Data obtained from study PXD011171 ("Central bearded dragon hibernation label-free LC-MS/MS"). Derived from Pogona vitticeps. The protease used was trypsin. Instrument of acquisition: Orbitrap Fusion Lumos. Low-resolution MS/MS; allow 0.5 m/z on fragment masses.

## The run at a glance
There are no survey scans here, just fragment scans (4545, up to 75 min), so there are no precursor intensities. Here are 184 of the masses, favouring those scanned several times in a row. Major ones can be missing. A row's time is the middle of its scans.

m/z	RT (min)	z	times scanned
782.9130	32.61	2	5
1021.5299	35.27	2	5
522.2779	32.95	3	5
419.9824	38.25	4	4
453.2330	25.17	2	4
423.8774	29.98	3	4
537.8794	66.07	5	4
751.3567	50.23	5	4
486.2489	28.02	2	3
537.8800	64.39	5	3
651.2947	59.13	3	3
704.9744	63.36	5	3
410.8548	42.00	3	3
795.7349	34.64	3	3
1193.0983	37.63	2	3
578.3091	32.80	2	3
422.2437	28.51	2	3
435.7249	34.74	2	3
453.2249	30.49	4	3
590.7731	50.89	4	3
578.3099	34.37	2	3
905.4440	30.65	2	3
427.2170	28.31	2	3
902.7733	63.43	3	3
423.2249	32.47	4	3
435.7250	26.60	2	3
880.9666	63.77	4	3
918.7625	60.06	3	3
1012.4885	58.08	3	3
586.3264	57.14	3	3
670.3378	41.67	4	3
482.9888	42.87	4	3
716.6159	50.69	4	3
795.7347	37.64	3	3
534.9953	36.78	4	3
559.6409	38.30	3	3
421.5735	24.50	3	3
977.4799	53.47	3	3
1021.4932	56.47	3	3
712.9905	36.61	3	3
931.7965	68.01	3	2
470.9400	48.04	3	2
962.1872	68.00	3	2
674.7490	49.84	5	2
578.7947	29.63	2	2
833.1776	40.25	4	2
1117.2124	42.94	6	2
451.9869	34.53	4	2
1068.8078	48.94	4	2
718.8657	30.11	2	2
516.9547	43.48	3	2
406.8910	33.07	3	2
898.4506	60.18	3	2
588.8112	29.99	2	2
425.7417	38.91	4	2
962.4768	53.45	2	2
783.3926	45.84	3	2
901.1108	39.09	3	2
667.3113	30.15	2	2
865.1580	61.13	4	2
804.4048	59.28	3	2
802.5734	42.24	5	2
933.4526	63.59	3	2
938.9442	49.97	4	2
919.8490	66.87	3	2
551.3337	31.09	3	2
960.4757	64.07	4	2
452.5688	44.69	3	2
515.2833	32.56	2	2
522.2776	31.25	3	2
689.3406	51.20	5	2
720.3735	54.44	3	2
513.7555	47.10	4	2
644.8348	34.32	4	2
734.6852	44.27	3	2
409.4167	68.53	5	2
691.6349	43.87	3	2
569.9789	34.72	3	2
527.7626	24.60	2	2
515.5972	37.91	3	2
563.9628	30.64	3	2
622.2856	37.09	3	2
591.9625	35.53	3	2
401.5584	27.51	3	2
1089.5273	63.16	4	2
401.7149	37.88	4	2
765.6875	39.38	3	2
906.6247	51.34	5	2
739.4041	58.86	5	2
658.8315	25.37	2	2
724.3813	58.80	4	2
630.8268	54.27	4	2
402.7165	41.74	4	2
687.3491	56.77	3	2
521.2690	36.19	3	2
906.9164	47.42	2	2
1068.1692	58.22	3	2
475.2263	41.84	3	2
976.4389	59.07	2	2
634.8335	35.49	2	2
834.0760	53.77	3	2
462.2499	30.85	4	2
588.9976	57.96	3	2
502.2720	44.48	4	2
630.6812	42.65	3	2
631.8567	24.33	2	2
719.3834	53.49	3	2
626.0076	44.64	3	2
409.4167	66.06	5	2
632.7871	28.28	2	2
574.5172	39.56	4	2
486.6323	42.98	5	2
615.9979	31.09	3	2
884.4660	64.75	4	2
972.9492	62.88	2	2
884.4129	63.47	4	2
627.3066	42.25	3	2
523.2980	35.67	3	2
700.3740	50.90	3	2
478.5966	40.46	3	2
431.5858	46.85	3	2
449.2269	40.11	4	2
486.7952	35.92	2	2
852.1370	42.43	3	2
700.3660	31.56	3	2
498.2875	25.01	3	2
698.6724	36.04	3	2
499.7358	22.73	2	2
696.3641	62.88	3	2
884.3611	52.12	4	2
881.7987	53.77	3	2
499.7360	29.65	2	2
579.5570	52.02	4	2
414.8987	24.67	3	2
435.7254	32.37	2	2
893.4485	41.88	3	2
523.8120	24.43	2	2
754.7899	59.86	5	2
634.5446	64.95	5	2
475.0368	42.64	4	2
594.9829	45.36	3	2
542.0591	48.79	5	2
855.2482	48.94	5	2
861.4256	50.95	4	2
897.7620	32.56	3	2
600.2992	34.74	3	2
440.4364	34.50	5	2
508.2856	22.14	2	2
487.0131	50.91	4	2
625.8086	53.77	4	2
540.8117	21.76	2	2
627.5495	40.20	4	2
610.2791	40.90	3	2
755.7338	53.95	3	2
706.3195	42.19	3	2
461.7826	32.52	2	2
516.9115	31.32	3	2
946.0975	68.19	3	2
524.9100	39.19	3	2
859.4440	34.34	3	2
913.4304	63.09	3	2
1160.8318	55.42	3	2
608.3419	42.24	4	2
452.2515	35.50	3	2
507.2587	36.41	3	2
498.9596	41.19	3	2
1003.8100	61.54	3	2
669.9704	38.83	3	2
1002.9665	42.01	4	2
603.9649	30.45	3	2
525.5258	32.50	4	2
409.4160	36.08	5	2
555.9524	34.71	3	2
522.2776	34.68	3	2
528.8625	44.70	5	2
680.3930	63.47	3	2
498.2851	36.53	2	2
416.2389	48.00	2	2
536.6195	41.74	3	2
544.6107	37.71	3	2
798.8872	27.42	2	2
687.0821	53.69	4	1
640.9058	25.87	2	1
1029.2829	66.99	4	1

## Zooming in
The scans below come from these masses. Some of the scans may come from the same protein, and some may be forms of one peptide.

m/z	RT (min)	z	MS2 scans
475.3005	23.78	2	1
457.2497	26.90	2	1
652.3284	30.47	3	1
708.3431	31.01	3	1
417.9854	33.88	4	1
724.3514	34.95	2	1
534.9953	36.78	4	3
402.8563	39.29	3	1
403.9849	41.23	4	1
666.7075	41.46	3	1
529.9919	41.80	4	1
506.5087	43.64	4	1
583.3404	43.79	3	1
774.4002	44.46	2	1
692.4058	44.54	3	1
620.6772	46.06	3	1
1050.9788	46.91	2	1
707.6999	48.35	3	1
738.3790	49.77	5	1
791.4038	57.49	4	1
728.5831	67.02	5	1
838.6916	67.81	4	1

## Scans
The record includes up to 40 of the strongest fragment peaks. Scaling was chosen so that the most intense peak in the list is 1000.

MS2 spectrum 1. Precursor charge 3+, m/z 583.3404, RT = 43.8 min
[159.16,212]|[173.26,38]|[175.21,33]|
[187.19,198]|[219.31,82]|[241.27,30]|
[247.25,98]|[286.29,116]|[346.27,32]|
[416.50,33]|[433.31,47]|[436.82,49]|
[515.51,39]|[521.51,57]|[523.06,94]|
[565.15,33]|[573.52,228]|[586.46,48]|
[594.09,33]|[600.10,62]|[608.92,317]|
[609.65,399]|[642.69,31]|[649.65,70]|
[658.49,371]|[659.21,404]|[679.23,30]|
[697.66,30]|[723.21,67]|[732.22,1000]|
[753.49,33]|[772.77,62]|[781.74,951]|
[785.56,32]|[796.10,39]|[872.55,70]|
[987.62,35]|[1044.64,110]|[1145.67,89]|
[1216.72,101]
Proposed sequence: SVVFVATGDSKAAVIKR 99%
Source protein: 6-phosphogluconolactonase (PGLS, A0A6J0SFD7)
Matched peaks: y14++ = 732.22; y15++ = 781.74; y13++ = 658.49; y12++ = 608.92; y11++ = 573.52; a2 = 159.16; b2 = 187.19; b3 = 286.29; y10 = 1044.64; y12 = 1216.72; y10++ = 523.06; y11 = 1145.67; y8 = 872.55; y15+++ = 521.51; y8++ = 436.82; y5 = 586.46; b4 = 433.31; y9 = 987.62; y1 = 175.21; y7 = 785.56

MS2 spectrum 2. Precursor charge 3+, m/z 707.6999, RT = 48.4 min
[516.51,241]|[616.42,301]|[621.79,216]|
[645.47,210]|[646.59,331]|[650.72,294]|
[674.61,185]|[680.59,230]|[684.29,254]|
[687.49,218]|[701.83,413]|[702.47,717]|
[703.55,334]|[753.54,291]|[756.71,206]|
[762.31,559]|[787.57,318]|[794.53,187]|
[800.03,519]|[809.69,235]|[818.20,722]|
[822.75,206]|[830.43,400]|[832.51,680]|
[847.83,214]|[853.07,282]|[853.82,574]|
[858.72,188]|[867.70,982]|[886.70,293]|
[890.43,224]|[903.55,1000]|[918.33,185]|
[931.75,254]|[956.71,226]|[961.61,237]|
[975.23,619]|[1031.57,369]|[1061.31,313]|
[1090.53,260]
Proposed sequence: ATSKVEVDMEKAESLQVTR 99%
Source protein: Vesicle-fusing ATPase (NSF, A0A6J0U1B5)
Matched peaks: y8 = 903.55; y15++ = 867.70; y14++ = 818.20; y7 = 832.51; y17++ = 975.23; precursor-H2O+++ = 701.83; b8 = 830.43; y9 = 1031.57; y11++ = 646.59; y5 or b6 = 616.42; y17+++ = 650.72; y13++ or b14++ = 753.54; b10 = 1090.53; y18+++ = 684.29; y16++ = 931.75; y9++ = 516.51; b9 = 961.61; a7 = 687.49; b12++ = 645.47

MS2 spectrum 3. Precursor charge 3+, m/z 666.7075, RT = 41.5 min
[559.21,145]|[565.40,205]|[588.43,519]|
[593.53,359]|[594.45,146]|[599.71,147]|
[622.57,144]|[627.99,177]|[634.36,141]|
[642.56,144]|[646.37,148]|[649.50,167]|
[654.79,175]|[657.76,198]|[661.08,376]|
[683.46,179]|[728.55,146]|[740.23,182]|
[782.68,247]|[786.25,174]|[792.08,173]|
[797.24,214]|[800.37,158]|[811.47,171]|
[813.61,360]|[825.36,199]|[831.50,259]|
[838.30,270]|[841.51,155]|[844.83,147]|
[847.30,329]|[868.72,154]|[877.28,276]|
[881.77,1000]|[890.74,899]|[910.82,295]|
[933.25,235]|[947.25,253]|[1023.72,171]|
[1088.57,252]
Proposed sequence: no reliable match

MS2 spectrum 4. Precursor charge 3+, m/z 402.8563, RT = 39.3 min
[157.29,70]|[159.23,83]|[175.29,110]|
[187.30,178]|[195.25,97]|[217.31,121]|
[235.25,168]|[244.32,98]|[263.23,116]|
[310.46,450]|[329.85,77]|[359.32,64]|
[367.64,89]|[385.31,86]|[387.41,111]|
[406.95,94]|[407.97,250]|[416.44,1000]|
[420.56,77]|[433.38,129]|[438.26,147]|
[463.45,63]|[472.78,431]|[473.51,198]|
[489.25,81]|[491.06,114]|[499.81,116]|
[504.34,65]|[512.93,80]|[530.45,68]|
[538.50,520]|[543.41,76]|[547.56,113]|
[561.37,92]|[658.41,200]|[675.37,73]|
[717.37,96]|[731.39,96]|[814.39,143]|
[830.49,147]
Proposed sequence: MMIPDC(+57.02)QRR 95%
Source protein: Tubulin-specific chaperone A (TBCA, A0ABM5FTP0)
Matched peaks: y6++ = 416.44; y8++ = 538.50; y4++ = 310.46; y7++ = 472.78; a2 = 235.25; b2 = 263.23; y1 = 175.29; y5++ = 367.64; y1-H2O = 157.29

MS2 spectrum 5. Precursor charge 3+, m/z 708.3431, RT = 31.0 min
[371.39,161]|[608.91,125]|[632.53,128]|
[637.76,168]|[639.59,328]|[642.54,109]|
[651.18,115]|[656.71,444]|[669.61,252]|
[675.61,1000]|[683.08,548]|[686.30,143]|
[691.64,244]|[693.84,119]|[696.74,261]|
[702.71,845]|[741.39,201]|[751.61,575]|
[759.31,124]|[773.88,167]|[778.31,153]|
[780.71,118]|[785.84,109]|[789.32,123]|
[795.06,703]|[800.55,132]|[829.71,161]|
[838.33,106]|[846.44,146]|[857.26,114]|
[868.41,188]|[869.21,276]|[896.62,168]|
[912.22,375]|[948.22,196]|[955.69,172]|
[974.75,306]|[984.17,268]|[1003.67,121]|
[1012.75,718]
Proposed sequence: VGGSSFSHSGASSPHPAAGNRR 99%
Source protein: Arf-GAP with GTPase, ANK repeat and PH domain-containing protein 2 isoform X1 (AGAP2, A0A6J0SUV5)
Matched peaks: y21+++ = 675.61; precursor-H2O+++ = 702.71; y21++ = 1012.75; y16++ = 795.06; y15++ = 751.61; y14++ = 683.08; y20+++ = 656.71; y18++ = 912.22; y13++ = 639.59; y20++ = 984.17; y7 = 741.39; y17++ = 868.41; y19++ = 955.69; y7++ or b8-H2O++ = 371.39; b9 = 846.44; b8 = 759.31

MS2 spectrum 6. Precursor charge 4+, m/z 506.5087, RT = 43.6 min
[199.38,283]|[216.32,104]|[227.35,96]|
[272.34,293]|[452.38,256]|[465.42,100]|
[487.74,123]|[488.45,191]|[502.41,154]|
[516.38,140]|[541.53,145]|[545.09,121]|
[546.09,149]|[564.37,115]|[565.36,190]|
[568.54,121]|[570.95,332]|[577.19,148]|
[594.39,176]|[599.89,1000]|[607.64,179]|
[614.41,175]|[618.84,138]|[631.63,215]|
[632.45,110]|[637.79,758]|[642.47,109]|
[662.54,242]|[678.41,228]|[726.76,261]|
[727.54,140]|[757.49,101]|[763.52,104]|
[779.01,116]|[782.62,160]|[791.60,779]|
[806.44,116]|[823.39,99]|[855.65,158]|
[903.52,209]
Proposed sequence: LLSKEESFDAPKNYEPR 99%
Source protein: Tight junction protein 2 isoform X1 (TJP2, A0ABM5FS99)
Matched peaks: y15+++ = 599.89; y13++ = 791.60; y16+++ = 637.79; y14+++ = 570.95; y2 = 272.34; y12++ = 726.76; y7++ = 452.38; y11++ = 662.54; y5 = 678.41; y7 = 903.52; y14++ = 855.65; precursor-H2O++++ = 502.41; b9-H2O++ = 516.38; y10++ = 618.84; y8++ or b13+++ = 487.74; y6 = 806.44; y4 = 564.37; b2 = 227.35

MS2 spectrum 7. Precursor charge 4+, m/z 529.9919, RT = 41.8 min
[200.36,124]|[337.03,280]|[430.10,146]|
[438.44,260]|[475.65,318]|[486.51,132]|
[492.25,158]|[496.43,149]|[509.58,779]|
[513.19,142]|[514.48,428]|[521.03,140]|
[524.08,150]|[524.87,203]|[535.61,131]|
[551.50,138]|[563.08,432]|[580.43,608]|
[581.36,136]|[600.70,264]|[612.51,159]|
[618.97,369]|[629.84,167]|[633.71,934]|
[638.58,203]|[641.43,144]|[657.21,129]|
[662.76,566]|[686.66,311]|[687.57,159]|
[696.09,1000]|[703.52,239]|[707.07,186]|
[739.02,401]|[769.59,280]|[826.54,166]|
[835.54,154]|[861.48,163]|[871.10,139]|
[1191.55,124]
Proposed sequence: AKLAEQAERYDDM(+15.99)AAC(+57.02)MK 98%
Source protein: 14-3-3 protein zeta/delta (YWHAZ, A0A6J0T1X0)
Matched peaks: b12++ = 696.09; y4 = 509.58; y5 = 580.43; y12++ = 739.02; b13++ = 769.59; y3 = 438.44; y11++ = 703.52; b11++ = 638.58; b5-NH3 = 496.43; b6 = 641.43; y5 isotope = 581.36; b2 = 200.36

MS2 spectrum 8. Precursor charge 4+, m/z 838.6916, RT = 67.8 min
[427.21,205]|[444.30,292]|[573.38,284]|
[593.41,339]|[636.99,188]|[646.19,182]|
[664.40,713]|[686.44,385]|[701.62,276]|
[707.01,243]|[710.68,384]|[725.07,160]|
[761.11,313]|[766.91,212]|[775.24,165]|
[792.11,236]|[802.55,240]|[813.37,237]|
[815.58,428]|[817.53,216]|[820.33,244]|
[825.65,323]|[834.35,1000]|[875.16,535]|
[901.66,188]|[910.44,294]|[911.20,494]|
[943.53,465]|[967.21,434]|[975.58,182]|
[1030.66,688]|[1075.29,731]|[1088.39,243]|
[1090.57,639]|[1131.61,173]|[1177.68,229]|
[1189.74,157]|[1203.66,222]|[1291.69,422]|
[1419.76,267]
Proposed sequence: THQLLAPDVDISELAVETKNFSGAELEGLVR 99%
Source protein: Vesicle-fusing ATPase (NSF, A0A6J0U1B5)
Matched peaks: precursor-H2O++++ = 834.35; y20++ = 1075.29; b6 = 664.40; y10 = 1030.66; b10 = 1090.57; y16++ = 875.16; y9 = 943.53; y18++ or b18++ = 967.21; y7 = 815.58; y12 = 1291.69; y6 = 686.44; b13++ or y13++ = 710.68; b5 = 593.41; y15++ = 825.65; y14++ = 761.11; y17++ = 910.44; y4 = 444.30; y5 = 573.38; y13 or b13 = 1419.76; b20++ = 1088.39; b15++ = 802.55; y11 = 1177.68; b11 = 1203.66; b14++ = 766.91; y4-NH3 = 427.21; y17-H2O++ = 901.66; b12++ or y12++ = 646.19; b9 = 975.58; y21++ = 1131.61

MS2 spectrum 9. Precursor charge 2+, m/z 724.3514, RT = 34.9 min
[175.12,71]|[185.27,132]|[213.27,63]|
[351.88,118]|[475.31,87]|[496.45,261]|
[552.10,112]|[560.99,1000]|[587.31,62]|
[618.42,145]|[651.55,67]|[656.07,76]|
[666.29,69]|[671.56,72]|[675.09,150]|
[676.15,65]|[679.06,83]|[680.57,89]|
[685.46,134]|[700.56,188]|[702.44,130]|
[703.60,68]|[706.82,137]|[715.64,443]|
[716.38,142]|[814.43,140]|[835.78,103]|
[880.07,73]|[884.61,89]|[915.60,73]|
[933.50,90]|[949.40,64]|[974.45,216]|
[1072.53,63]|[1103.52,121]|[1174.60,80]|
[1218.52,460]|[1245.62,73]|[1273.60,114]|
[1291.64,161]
Proposed sequence: unknown

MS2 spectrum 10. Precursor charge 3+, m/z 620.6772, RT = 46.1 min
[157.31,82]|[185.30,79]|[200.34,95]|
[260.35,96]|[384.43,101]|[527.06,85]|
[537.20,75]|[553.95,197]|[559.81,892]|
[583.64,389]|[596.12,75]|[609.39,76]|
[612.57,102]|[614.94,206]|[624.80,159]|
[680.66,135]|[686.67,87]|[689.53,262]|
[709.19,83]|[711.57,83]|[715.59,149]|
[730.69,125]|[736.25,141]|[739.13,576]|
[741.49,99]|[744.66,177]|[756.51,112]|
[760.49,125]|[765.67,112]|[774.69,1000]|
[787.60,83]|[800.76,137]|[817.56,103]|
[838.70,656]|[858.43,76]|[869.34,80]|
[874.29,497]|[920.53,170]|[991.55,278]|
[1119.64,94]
Proposed sequence: IAKAVEEKAC(+57.02)NC(+57.02)LLLK 99%
Source protein: phosphopyruvate hydratase (LOC110073260, A0A6J0SSP7)
Matched peaks: y13++ = 774.69; y14++ = 838.70; y12++ = 739.13; y15++ = 874.29; y8 = 991.55; y11++ = 689.53; precursor-H2O+++ = 614.94; b13++ = 744.66; y7 = 920.53; y10++ = 624.80; y6 = 760.49; y13-H2O++ = 765.67; b6 = 612.57; b4 = 384.43; b7 = 741.49; y2 = 260.35; y9 = 1119.64; b2 = 185.30

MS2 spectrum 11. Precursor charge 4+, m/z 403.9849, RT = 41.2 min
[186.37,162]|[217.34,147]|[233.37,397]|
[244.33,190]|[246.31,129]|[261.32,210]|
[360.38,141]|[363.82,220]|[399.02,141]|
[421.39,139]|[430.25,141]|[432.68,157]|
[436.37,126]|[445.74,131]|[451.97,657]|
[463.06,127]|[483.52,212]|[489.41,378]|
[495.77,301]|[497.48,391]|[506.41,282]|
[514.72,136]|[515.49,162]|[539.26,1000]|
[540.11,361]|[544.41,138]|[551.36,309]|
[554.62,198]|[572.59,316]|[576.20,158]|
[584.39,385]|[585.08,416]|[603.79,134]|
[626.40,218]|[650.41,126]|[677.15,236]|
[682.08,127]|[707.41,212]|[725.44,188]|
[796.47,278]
Proposed sequence: FLGKGVSKAVEHVNK 99%
Source protein: phosphopyruvate hydratase (LOC110073260, A0A6J0SSP7)
Matched peaks: y13+++ or b13+++ = 451.97; a2 = 233.37; y4 = 497.48; y11++ = 584.39; y14+++ = 489.41; y9++ = 506.41; y7 = 796.47; y13++ or b13++ = 677.15; y5 = 626.40; y6-H2O = 707.41; y2 or b2 = 261.32; y6 = 725.44; y3 = 360.38; y7++ = 399.02; y8++ = 463.06

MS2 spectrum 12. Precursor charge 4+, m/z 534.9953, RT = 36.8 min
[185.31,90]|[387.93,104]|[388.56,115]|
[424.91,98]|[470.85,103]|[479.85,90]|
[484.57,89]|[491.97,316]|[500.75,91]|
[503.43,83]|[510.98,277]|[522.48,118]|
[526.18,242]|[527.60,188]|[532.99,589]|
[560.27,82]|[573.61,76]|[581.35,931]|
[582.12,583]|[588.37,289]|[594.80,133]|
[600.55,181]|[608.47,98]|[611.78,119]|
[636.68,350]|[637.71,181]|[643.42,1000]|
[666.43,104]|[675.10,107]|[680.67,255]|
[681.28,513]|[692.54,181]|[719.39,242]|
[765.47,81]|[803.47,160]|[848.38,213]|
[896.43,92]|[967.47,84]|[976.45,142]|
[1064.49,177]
Proposed sequence: SRENTMEQPPADDYAKER 99%
Source protein: Aspartate--tRNA ligase, cytoplasmic (DARS1, A0A6J0SJV2)
Matched peaks: y10++ = 581.35; y9++ = 532.99; b5 = 588.37; b6 = 719.39; b7 = 848.38; y9 = 1064.49; b8 = 976.45; y5 = 666.43; y10+++ = 387.93; y7 = 896.43; y8 = 967.47; y4 = 503.43; a5 = 560.27

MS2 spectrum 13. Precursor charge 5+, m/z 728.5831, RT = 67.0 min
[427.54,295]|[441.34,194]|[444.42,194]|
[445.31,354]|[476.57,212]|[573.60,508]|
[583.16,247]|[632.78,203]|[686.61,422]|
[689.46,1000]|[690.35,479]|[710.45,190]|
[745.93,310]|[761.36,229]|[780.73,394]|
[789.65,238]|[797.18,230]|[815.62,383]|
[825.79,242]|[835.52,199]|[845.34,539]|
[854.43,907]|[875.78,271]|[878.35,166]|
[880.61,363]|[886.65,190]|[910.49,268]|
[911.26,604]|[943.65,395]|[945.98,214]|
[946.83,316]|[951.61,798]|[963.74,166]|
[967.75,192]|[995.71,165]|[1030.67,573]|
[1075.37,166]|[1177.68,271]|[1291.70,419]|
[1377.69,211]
Against scan 8, the neutral mass is about 287.14 Da heavier. Recurring here: that scan's y7, y9, y10, y11, y12, y14++, y15++ and y20++. Moved by the same mass, divided by the ion's charge: that scan's b5 to 880.61 (b7 here), b6 to 951.61 (b8 here), b15++ to 945.98 (b17++ here).
Proposed sequence: MRTHQLLAPDVDISELAVETKNFSGAELEGLVR 99%
Source protein: Vesicle-fusing ATPase (NSF, A0A6J0U1B5)
Matched peaks: b12++ = 689.46; b8 = 951.61; y10 = 1030.67; y5 = 573.60; y6 = 686.61; y12 = 1291.70; y9 = 943.65; y7 = 815.62; b7 = 880.61; b13++ = 745.93; y11 = 1177.68; y17++ or b16++ = 910.49; y15++ = 825.79; b14++ = 789.65; y14++ = 761.36; b17++ = 945.98; b8++ = 476.57; b12 or b25++ = 1377.69; y4 = 444.42; y8 = 886.65; y13++ = 710.45; y20++ = 1075.37; b18++ = 995.71

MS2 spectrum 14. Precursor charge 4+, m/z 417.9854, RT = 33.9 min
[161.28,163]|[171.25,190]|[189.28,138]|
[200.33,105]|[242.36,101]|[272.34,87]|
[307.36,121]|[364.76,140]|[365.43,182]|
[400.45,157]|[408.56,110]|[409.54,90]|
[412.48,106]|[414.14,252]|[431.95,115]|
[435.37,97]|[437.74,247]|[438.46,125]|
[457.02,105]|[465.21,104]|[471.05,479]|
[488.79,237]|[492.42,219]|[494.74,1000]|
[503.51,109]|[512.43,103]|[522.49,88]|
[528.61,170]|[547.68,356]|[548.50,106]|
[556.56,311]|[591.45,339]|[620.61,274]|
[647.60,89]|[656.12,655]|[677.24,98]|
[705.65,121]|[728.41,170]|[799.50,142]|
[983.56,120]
Proposed sequence: STAVAKQALAHGVKC(+57.02)K 99%
Source protein: Aconitate hydratase, mitochondrial (ACO2, A0A6J0T4R1)
Matched peaks: y14+++ = 494.74; y12++ = 656.12; y13+++ or b10++ = 471.05; y5 = 591.45; y10++ = 556.56; y11++ = 620.61; y9++ = 492.42; b2-H2O = 171.25; y6 = 728.41; a2 = 161.28; y7++ = 400.45; y7 = 799.50; y6++ = 364.76; b2 = 189.28; y13++ = 705.65; y2 = 307.36; y9 = 983.56; b13+++ or b5-H2O = 412.48; y8++ = 457.02; y3 = 435.37

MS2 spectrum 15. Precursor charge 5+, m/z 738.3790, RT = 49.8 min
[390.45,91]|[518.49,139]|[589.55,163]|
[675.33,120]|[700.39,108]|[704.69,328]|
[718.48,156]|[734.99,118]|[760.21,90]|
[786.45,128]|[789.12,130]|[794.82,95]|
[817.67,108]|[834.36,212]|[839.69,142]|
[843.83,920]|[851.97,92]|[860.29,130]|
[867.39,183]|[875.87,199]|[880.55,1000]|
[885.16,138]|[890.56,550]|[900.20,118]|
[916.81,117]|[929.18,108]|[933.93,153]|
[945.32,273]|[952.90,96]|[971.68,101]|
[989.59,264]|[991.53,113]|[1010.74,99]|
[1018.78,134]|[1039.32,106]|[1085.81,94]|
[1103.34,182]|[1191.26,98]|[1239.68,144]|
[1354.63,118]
Proposed sequence: no confident match

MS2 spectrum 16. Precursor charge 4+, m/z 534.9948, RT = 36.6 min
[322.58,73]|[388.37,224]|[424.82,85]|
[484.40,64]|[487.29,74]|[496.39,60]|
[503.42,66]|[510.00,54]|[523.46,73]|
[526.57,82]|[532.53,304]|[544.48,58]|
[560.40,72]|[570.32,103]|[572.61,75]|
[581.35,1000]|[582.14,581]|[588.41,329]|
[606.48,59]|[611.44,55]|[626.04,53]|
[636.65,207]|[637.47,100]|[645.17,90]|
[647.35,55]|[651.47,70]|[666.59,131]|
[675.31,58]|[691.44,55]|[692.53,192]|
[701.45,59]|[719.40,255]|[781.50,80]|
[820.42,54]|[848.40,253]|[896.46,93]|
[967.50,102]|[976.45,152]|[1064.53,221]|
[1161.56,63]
The same precursor as scan 12 and at about the same time. Recurring here: scan 12's b8, y4, y5, y7, y8, y9, y9++ and y10++.
Proposed sequence: SRENTMEQPPADDYAKER 99%
Source protein: Aspartate--tRNA ligase, cytoplasmic (DARS1, A0A6J0SJV2)
Matched peaks: y10++ = 581.35; b5 = 588.41; y9++ = 532.53; b6 = 719.40; b7 = 848.40; y9 = 1064.53; b8 = 976.45; y5 = 666.59; b5-H2O = 570.32; y8 = 967.50; y7 = 896.46; y11++ = 645.17; y6 = 781.50; b4 = 487.29; a5 = 560.40; y4 = 503.42; y8++ = 484.40; y10 = 1161.56; a6 = 691.44; a7 = 820.42

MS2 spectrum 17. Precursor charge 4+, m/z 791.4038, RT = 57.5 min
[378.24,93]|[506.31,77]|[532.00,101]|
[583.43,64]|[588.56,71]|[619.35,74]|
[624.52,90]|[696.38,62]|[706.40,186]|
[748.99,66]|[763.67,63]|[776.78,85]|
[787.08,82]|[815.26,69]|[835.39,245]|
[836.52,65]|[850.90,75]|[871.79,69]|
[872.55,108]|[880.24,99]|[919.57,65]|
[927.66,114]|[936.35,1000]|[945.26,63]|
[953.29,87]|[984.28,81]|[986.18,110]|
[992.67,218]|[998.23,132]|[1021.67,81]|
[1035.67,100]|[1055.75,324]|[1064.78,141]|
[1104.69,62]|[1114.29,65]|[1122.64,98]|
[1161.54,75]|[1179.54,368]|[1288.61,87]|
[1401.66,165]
Proposed sequence: AVEEKAC(+57.02)NC(+57.02)LLLKVNQIGSVTESLQAC(+57.02)K 99%
Source protein: phosphopyruvate hydratase (LOC110073260, A0A6J0SSP7)
Matched peaks: y8 or b16++ = 936.35; y11 = 1179.54; b19-H2O++ = 1055.75; y7 = 835.39; b17++ = 992.67; y6 = 706.40; b12 = 1401.66; b19++ = 1064.78; y26+++ = 998.23; b9++ = 532.00; y9 = 1035.67; y10 = 1122.64; y3 = 378.24; b16+++ = 624.52; b11 = 1288.61; b21+++ = 776.78; y4 = 506.31; y11-H2O = 1161.54; y5 = 619.35; b14++ = 815.26; y7 isotope = 836.52; y8-NH3 = 919.57; b20++ = 1114.29; y10-H2O = 1104.69

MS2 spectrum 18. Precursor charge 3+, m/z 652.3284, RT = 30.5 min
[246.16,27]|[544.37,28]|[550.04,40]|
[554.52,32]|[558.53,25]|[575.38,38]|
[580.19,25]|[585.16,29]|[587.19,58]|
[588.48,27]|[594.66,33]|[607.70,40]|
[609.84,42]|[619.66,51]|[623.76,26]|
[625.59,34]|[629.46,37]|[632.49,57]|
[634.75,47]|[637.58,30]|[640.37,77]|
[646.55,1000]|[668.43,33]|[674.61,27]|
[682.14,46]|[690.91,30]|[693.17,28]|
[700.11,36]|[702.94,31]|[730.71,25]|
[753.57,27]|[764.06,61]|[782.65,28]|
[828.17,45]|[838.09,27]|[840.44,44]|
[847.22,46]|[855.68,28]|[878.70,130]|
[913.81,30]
Proposed sequence: QATKQDRTADGHALSEAR 99%
Source protein: Protein RUFY3 isoform X1 (RUFY3, A0ABM5GKJ1)
Matched peaks: y16++ = 878.70; y14++ = 764.06; y8 = 840.44; y5 = 575.38; y13++ = 700.11; b16++ = 855.68; y2 = 246.16

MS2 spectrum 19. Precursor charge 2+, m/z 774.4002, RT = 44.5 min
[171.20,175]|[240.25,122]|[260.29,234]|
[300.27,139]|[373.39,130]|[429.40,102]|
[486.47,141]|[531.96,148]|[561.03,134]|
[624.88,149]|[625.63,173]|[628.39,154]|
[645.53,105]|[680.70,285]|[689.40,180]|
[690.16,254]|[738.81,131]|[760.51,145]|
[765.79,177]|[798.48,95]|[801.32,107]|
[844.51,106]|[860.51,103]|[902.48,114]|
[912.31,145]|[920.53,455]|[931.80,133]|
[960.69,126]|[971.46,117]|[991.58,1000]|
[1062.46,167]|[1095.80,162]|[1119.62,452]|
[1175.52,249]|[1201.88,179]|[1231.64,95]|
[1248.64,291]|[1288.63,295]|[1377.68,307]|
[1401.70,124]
Compared with scan 10, this peptide measures about 312.22 Da lighter. The peaks in common include that scan's y2, y6, y7, y8, y9, y10++ and y11++. Shifted by that mass: scan 10's b6 to 300.27 (b3 here), b7 to 429.40 (b4 here).
Proposed sequence: AVEEKAC(+57.02)NC(+57.02)LLLK 99%
Source protein: phosphopyruvate hydratase (LOC110073260, A0A6J0SSP7)
Matched peaks: y8 = 991.58; y7 = 920.53; y9 = 1119.62; y11 = 1377.68; b11 = 1288.63; y10 = 1248.64; b10 = 1175.52; y2 = 260.29; y11++ = 689.40; precursor-H2O++ = 765.79; b2 = 171.20; b9 = 1062.46; b6 = 628.39; y10++ = 624.88; b9++ = 531.96; y6 = 760.51; y4 = 486.47; b3 = 300.27; y3 = 373.39; b12 = 1401.70; b8 = 902.48; b4 = 429.40; y10-NH3 = 1231.64

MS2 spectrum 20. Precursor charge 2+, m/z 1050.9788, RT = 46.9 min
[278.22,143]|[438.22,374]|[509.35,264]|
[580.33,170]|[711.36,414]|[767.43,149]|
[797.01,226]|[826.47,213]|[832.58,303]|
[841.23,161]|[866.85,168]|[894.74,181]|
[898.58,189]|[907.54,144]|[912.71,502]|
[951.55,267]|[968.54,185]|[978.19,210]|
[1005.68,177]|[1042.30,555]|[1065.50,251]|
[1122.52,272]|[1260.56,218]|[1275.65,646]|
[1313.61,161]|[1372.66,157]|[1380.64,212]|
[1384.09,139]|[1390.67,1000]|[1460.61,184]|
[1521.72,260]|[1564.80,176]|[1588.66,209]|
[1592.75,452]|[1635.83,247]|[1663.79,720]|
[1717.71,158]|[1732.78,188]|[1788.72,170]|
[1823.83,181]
Against scan 7, the neutral mass is about 16.00 Da lighter. Shared peaks include scan 7's y3, y4 and y5.
Proposed sequence: AKLAEQAERYDDMAAC(+57.02)MK 99%
Source protein: 14-3-3 protein zeta/delta (YWHAZ, A0A6J0T1X0)
Matched peaks: b12 = 1390.67; b15 = 1663.79; b11 = 1275.65; precursor-H2O++ = 1042.30; b16++ = 912.71; b14 = 1592.75; y6 = 711.36; y3 = 438.22; b15++ = 832.58; y16++ = 951.55; y4 = 509.35; b13 = 1521.72; a15 = 1635.83; b14++ = 797.01; y10 = 1260.56; y7 = 826.47; b17++ = 978.19; y13 = 1588.66; y12 = 1460.61; b16 = 1823.83; a14 = 1564.80; y5 = 580.33; y15 = 1788.72; y14 = 1717.71; b12-H2O = 1372.66; y2 = 278.22

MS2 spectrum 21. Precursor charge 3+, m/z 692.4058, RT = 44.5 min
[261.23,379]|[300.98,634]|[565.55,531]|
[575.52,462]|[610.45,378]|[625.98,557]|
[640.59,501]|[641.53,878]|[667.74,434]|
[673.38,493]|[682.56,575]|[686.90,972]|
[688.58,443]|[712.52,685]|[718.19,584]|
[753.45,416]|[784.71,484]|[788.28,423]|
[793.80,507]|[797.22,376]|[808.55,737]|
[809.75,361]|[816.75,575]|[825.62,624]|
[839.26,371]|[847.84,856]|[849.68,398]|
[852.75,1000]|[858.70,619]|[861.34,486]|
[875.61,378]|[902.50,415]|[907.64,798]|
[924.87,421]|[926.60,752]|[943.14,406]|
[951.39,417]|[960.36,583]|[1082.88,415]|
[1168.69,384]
Proposed sequence: GVSKAVEHVNKTIAPALVNK 99%
Source protein: phosphopyruvate hydratase (LOC110073260, A0A6J0SSP7)
Matched peaks: y16++ = 852.75; y6 = 641.53; b9 = 907.64; y9 = 926.60; b8 = 808.55; y7 = 712.52; y8 = 825.62; b17++ = 858.70; b14++ = 718.19; y18++ = 960.36; b13++ = 682.56; b12++ = 625.98; y18+++ = 640.59; b11++ = 575.52; y11 = 1168.69; y2 = 261.23; b8 isotope = 809.75

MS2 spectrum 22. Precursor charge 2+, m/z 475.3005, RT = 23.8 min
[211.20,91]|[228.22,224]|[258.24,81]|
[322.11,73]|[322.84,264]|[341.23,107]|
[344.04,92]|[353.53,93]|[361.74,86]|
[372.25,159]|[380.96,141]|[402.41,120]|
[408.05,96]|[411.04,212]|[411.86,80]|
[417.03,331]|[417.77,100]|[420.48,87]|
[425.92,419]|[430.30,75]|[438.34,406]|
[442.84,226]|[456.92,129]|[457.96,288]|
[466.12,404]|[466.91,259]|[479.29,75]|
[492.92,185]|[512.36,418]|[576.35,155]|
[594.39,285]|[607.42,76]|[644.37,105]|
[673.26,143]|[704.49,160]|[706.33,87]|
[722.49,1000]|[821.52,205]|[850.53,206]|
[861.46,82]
Proposed sequence: VQKRPPPK 99%
Source protein: Heterochromatin protein 1-binding protein 3 (HP1BP3, A0ABM5EK29)
Matched peaks: y6 = 722.49; y7++ = 425.92; b4 = 512.36; y4 = 438.34; precursor-H2O++ = 466.12; y5 = 594.39; b2 = 228.22; y7 = 850.53; y6-H2O = 704.49; b7++ = 402.41; y3 = 341.23; b2-NH3 = 211.20; b6 = 706.33; y6++ = 361.74

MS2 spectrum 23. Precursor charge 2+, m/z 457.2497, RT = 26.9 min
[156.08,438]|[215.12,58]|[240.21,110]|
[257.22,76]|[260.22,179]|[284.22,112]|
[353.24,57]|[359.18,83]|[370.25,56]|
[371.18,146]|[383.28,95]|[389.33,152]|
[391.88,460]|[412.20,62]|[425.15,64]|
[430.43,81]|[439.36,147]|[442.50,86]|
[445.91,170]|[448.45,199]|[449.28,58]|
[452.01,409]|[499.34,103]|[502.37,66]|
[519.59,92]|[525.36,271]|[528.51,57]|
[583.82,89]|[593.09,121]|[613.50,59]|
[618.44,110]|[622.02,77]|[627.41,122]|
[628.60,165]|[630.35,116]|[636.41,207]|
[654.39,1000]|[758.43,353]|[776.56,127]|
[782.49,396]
Proposed sequence: MKELQKH 99%
Source protein: Aconitate hydratase, mitochondrial (ACO2, A0A6J0T4R1)
Matched peaks: y5 = 654.39; y6++ = 391.88; y1 = 156.08; y6 = 782.49; b6 = 758.43; y4 = 525.36; y5-H2O = 636.41; precursor-H2O++ = 448.45; b2 = 260.22; b3 = 389.33; b3-H2O = 371.18; b5 = 630.35; y2 = 284.22; b4 = 502.37; y3 = 412.20

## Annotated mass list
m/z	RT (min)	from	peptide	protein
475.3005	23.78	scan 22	VQKRPPPK	HP1BP3
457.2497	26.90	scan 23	MKELQKH	ACO2
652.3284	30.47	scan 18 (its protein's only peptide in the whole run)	QATKQDRTADGHALSEAR	RUFY3 (rests on one peptide)
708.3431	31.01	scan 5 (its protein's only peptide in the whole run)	VGGSSFSHSGASSPHPAAGNRR	AGAP2 (rests on one peptide)
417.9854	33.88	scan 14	STAVAKQALAHGVKC(+57.02)K	ACO2
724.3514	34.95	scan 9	not assigned	-
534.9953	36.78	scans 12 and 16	SRENTMEQPPADDYAKER	DARS1
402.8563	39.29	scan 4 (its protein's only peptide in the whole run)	MMIPDC(+57.02)QRR	TBCA (rests on one peptide)
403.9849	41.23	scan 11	FLGKGVSKAVEHVNK	phosphopyruvate hydratase (A0A6J0SSP7)
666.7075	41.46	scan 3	not assigned	-
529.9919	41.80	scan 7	AKLAEQAERYDDM(+15.99)AAC(+57.02)MK	YWHAZ
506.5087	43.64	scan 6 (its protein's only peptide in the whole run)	LLSKEESFDAPKNYEPR	TJP2 (rests on one peptide)
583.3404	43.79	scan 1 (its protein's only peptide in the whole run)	SVVFVATGDSKAAVIKR	PGLS (rests on one peptide)
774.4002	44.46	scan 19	AVEEKAC(+57.02)NC(+57.02)LLLK	phosphopyruvate hydratase (A0A6J0SSP7)
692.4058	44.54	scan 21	GVSKAVEHVNKTIAPALVNK	phosphopyruvate hydratase (A0A6J0SSP7)
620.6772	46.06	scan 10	IAKAVEEKAC(+57.02)NC(+57.02)LLLK	phosphopyruvate hydratase (A0A6J0SSP7)
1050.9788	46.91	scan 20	AKLAEQAERYDDMAAC(+57.02)MK	YWHAZ
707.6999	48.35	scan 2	ATSKVEVDMEKAESLQVTR	NSF
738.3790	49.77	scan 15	not assigned	-
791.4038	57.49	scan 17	AVEEKAC(+57.02)NC(+57.02)LLLKVNQIGSVTESLQAC(+57.02)K	phosphopyruvate hydratase (A0A6J0SSP7)
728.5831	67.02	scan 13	MRTHQLLAPDVDISELAVETKNFSGAELEGLVR	NSF
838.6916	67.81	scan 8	THQLLAPDVDISELAVETKNFSGAELEGLVR	NSF

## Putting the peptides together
- Scans 2, 8 and 13: 3 peptides of Vesicle-fusing ATPase (NSF, A0A6J0U1B5). These scans cover residues 414-446 and 459-477 of its 742 residues.
- Scans 10, 11, 17, 19 and 21: 5 peptides of phosphopyruvate hydratase (LOC110073260, A0A6J0SSP7). These scans cover residues 96-119 and 367-397 of its 473 residues.
- Scans 14 and 23: 2 peptides of Aconitate hydratase, mitochondrial (ACO2, A0A6J0T4R1). These scans cover residues 398-413 and 777-783 of its 783 residues.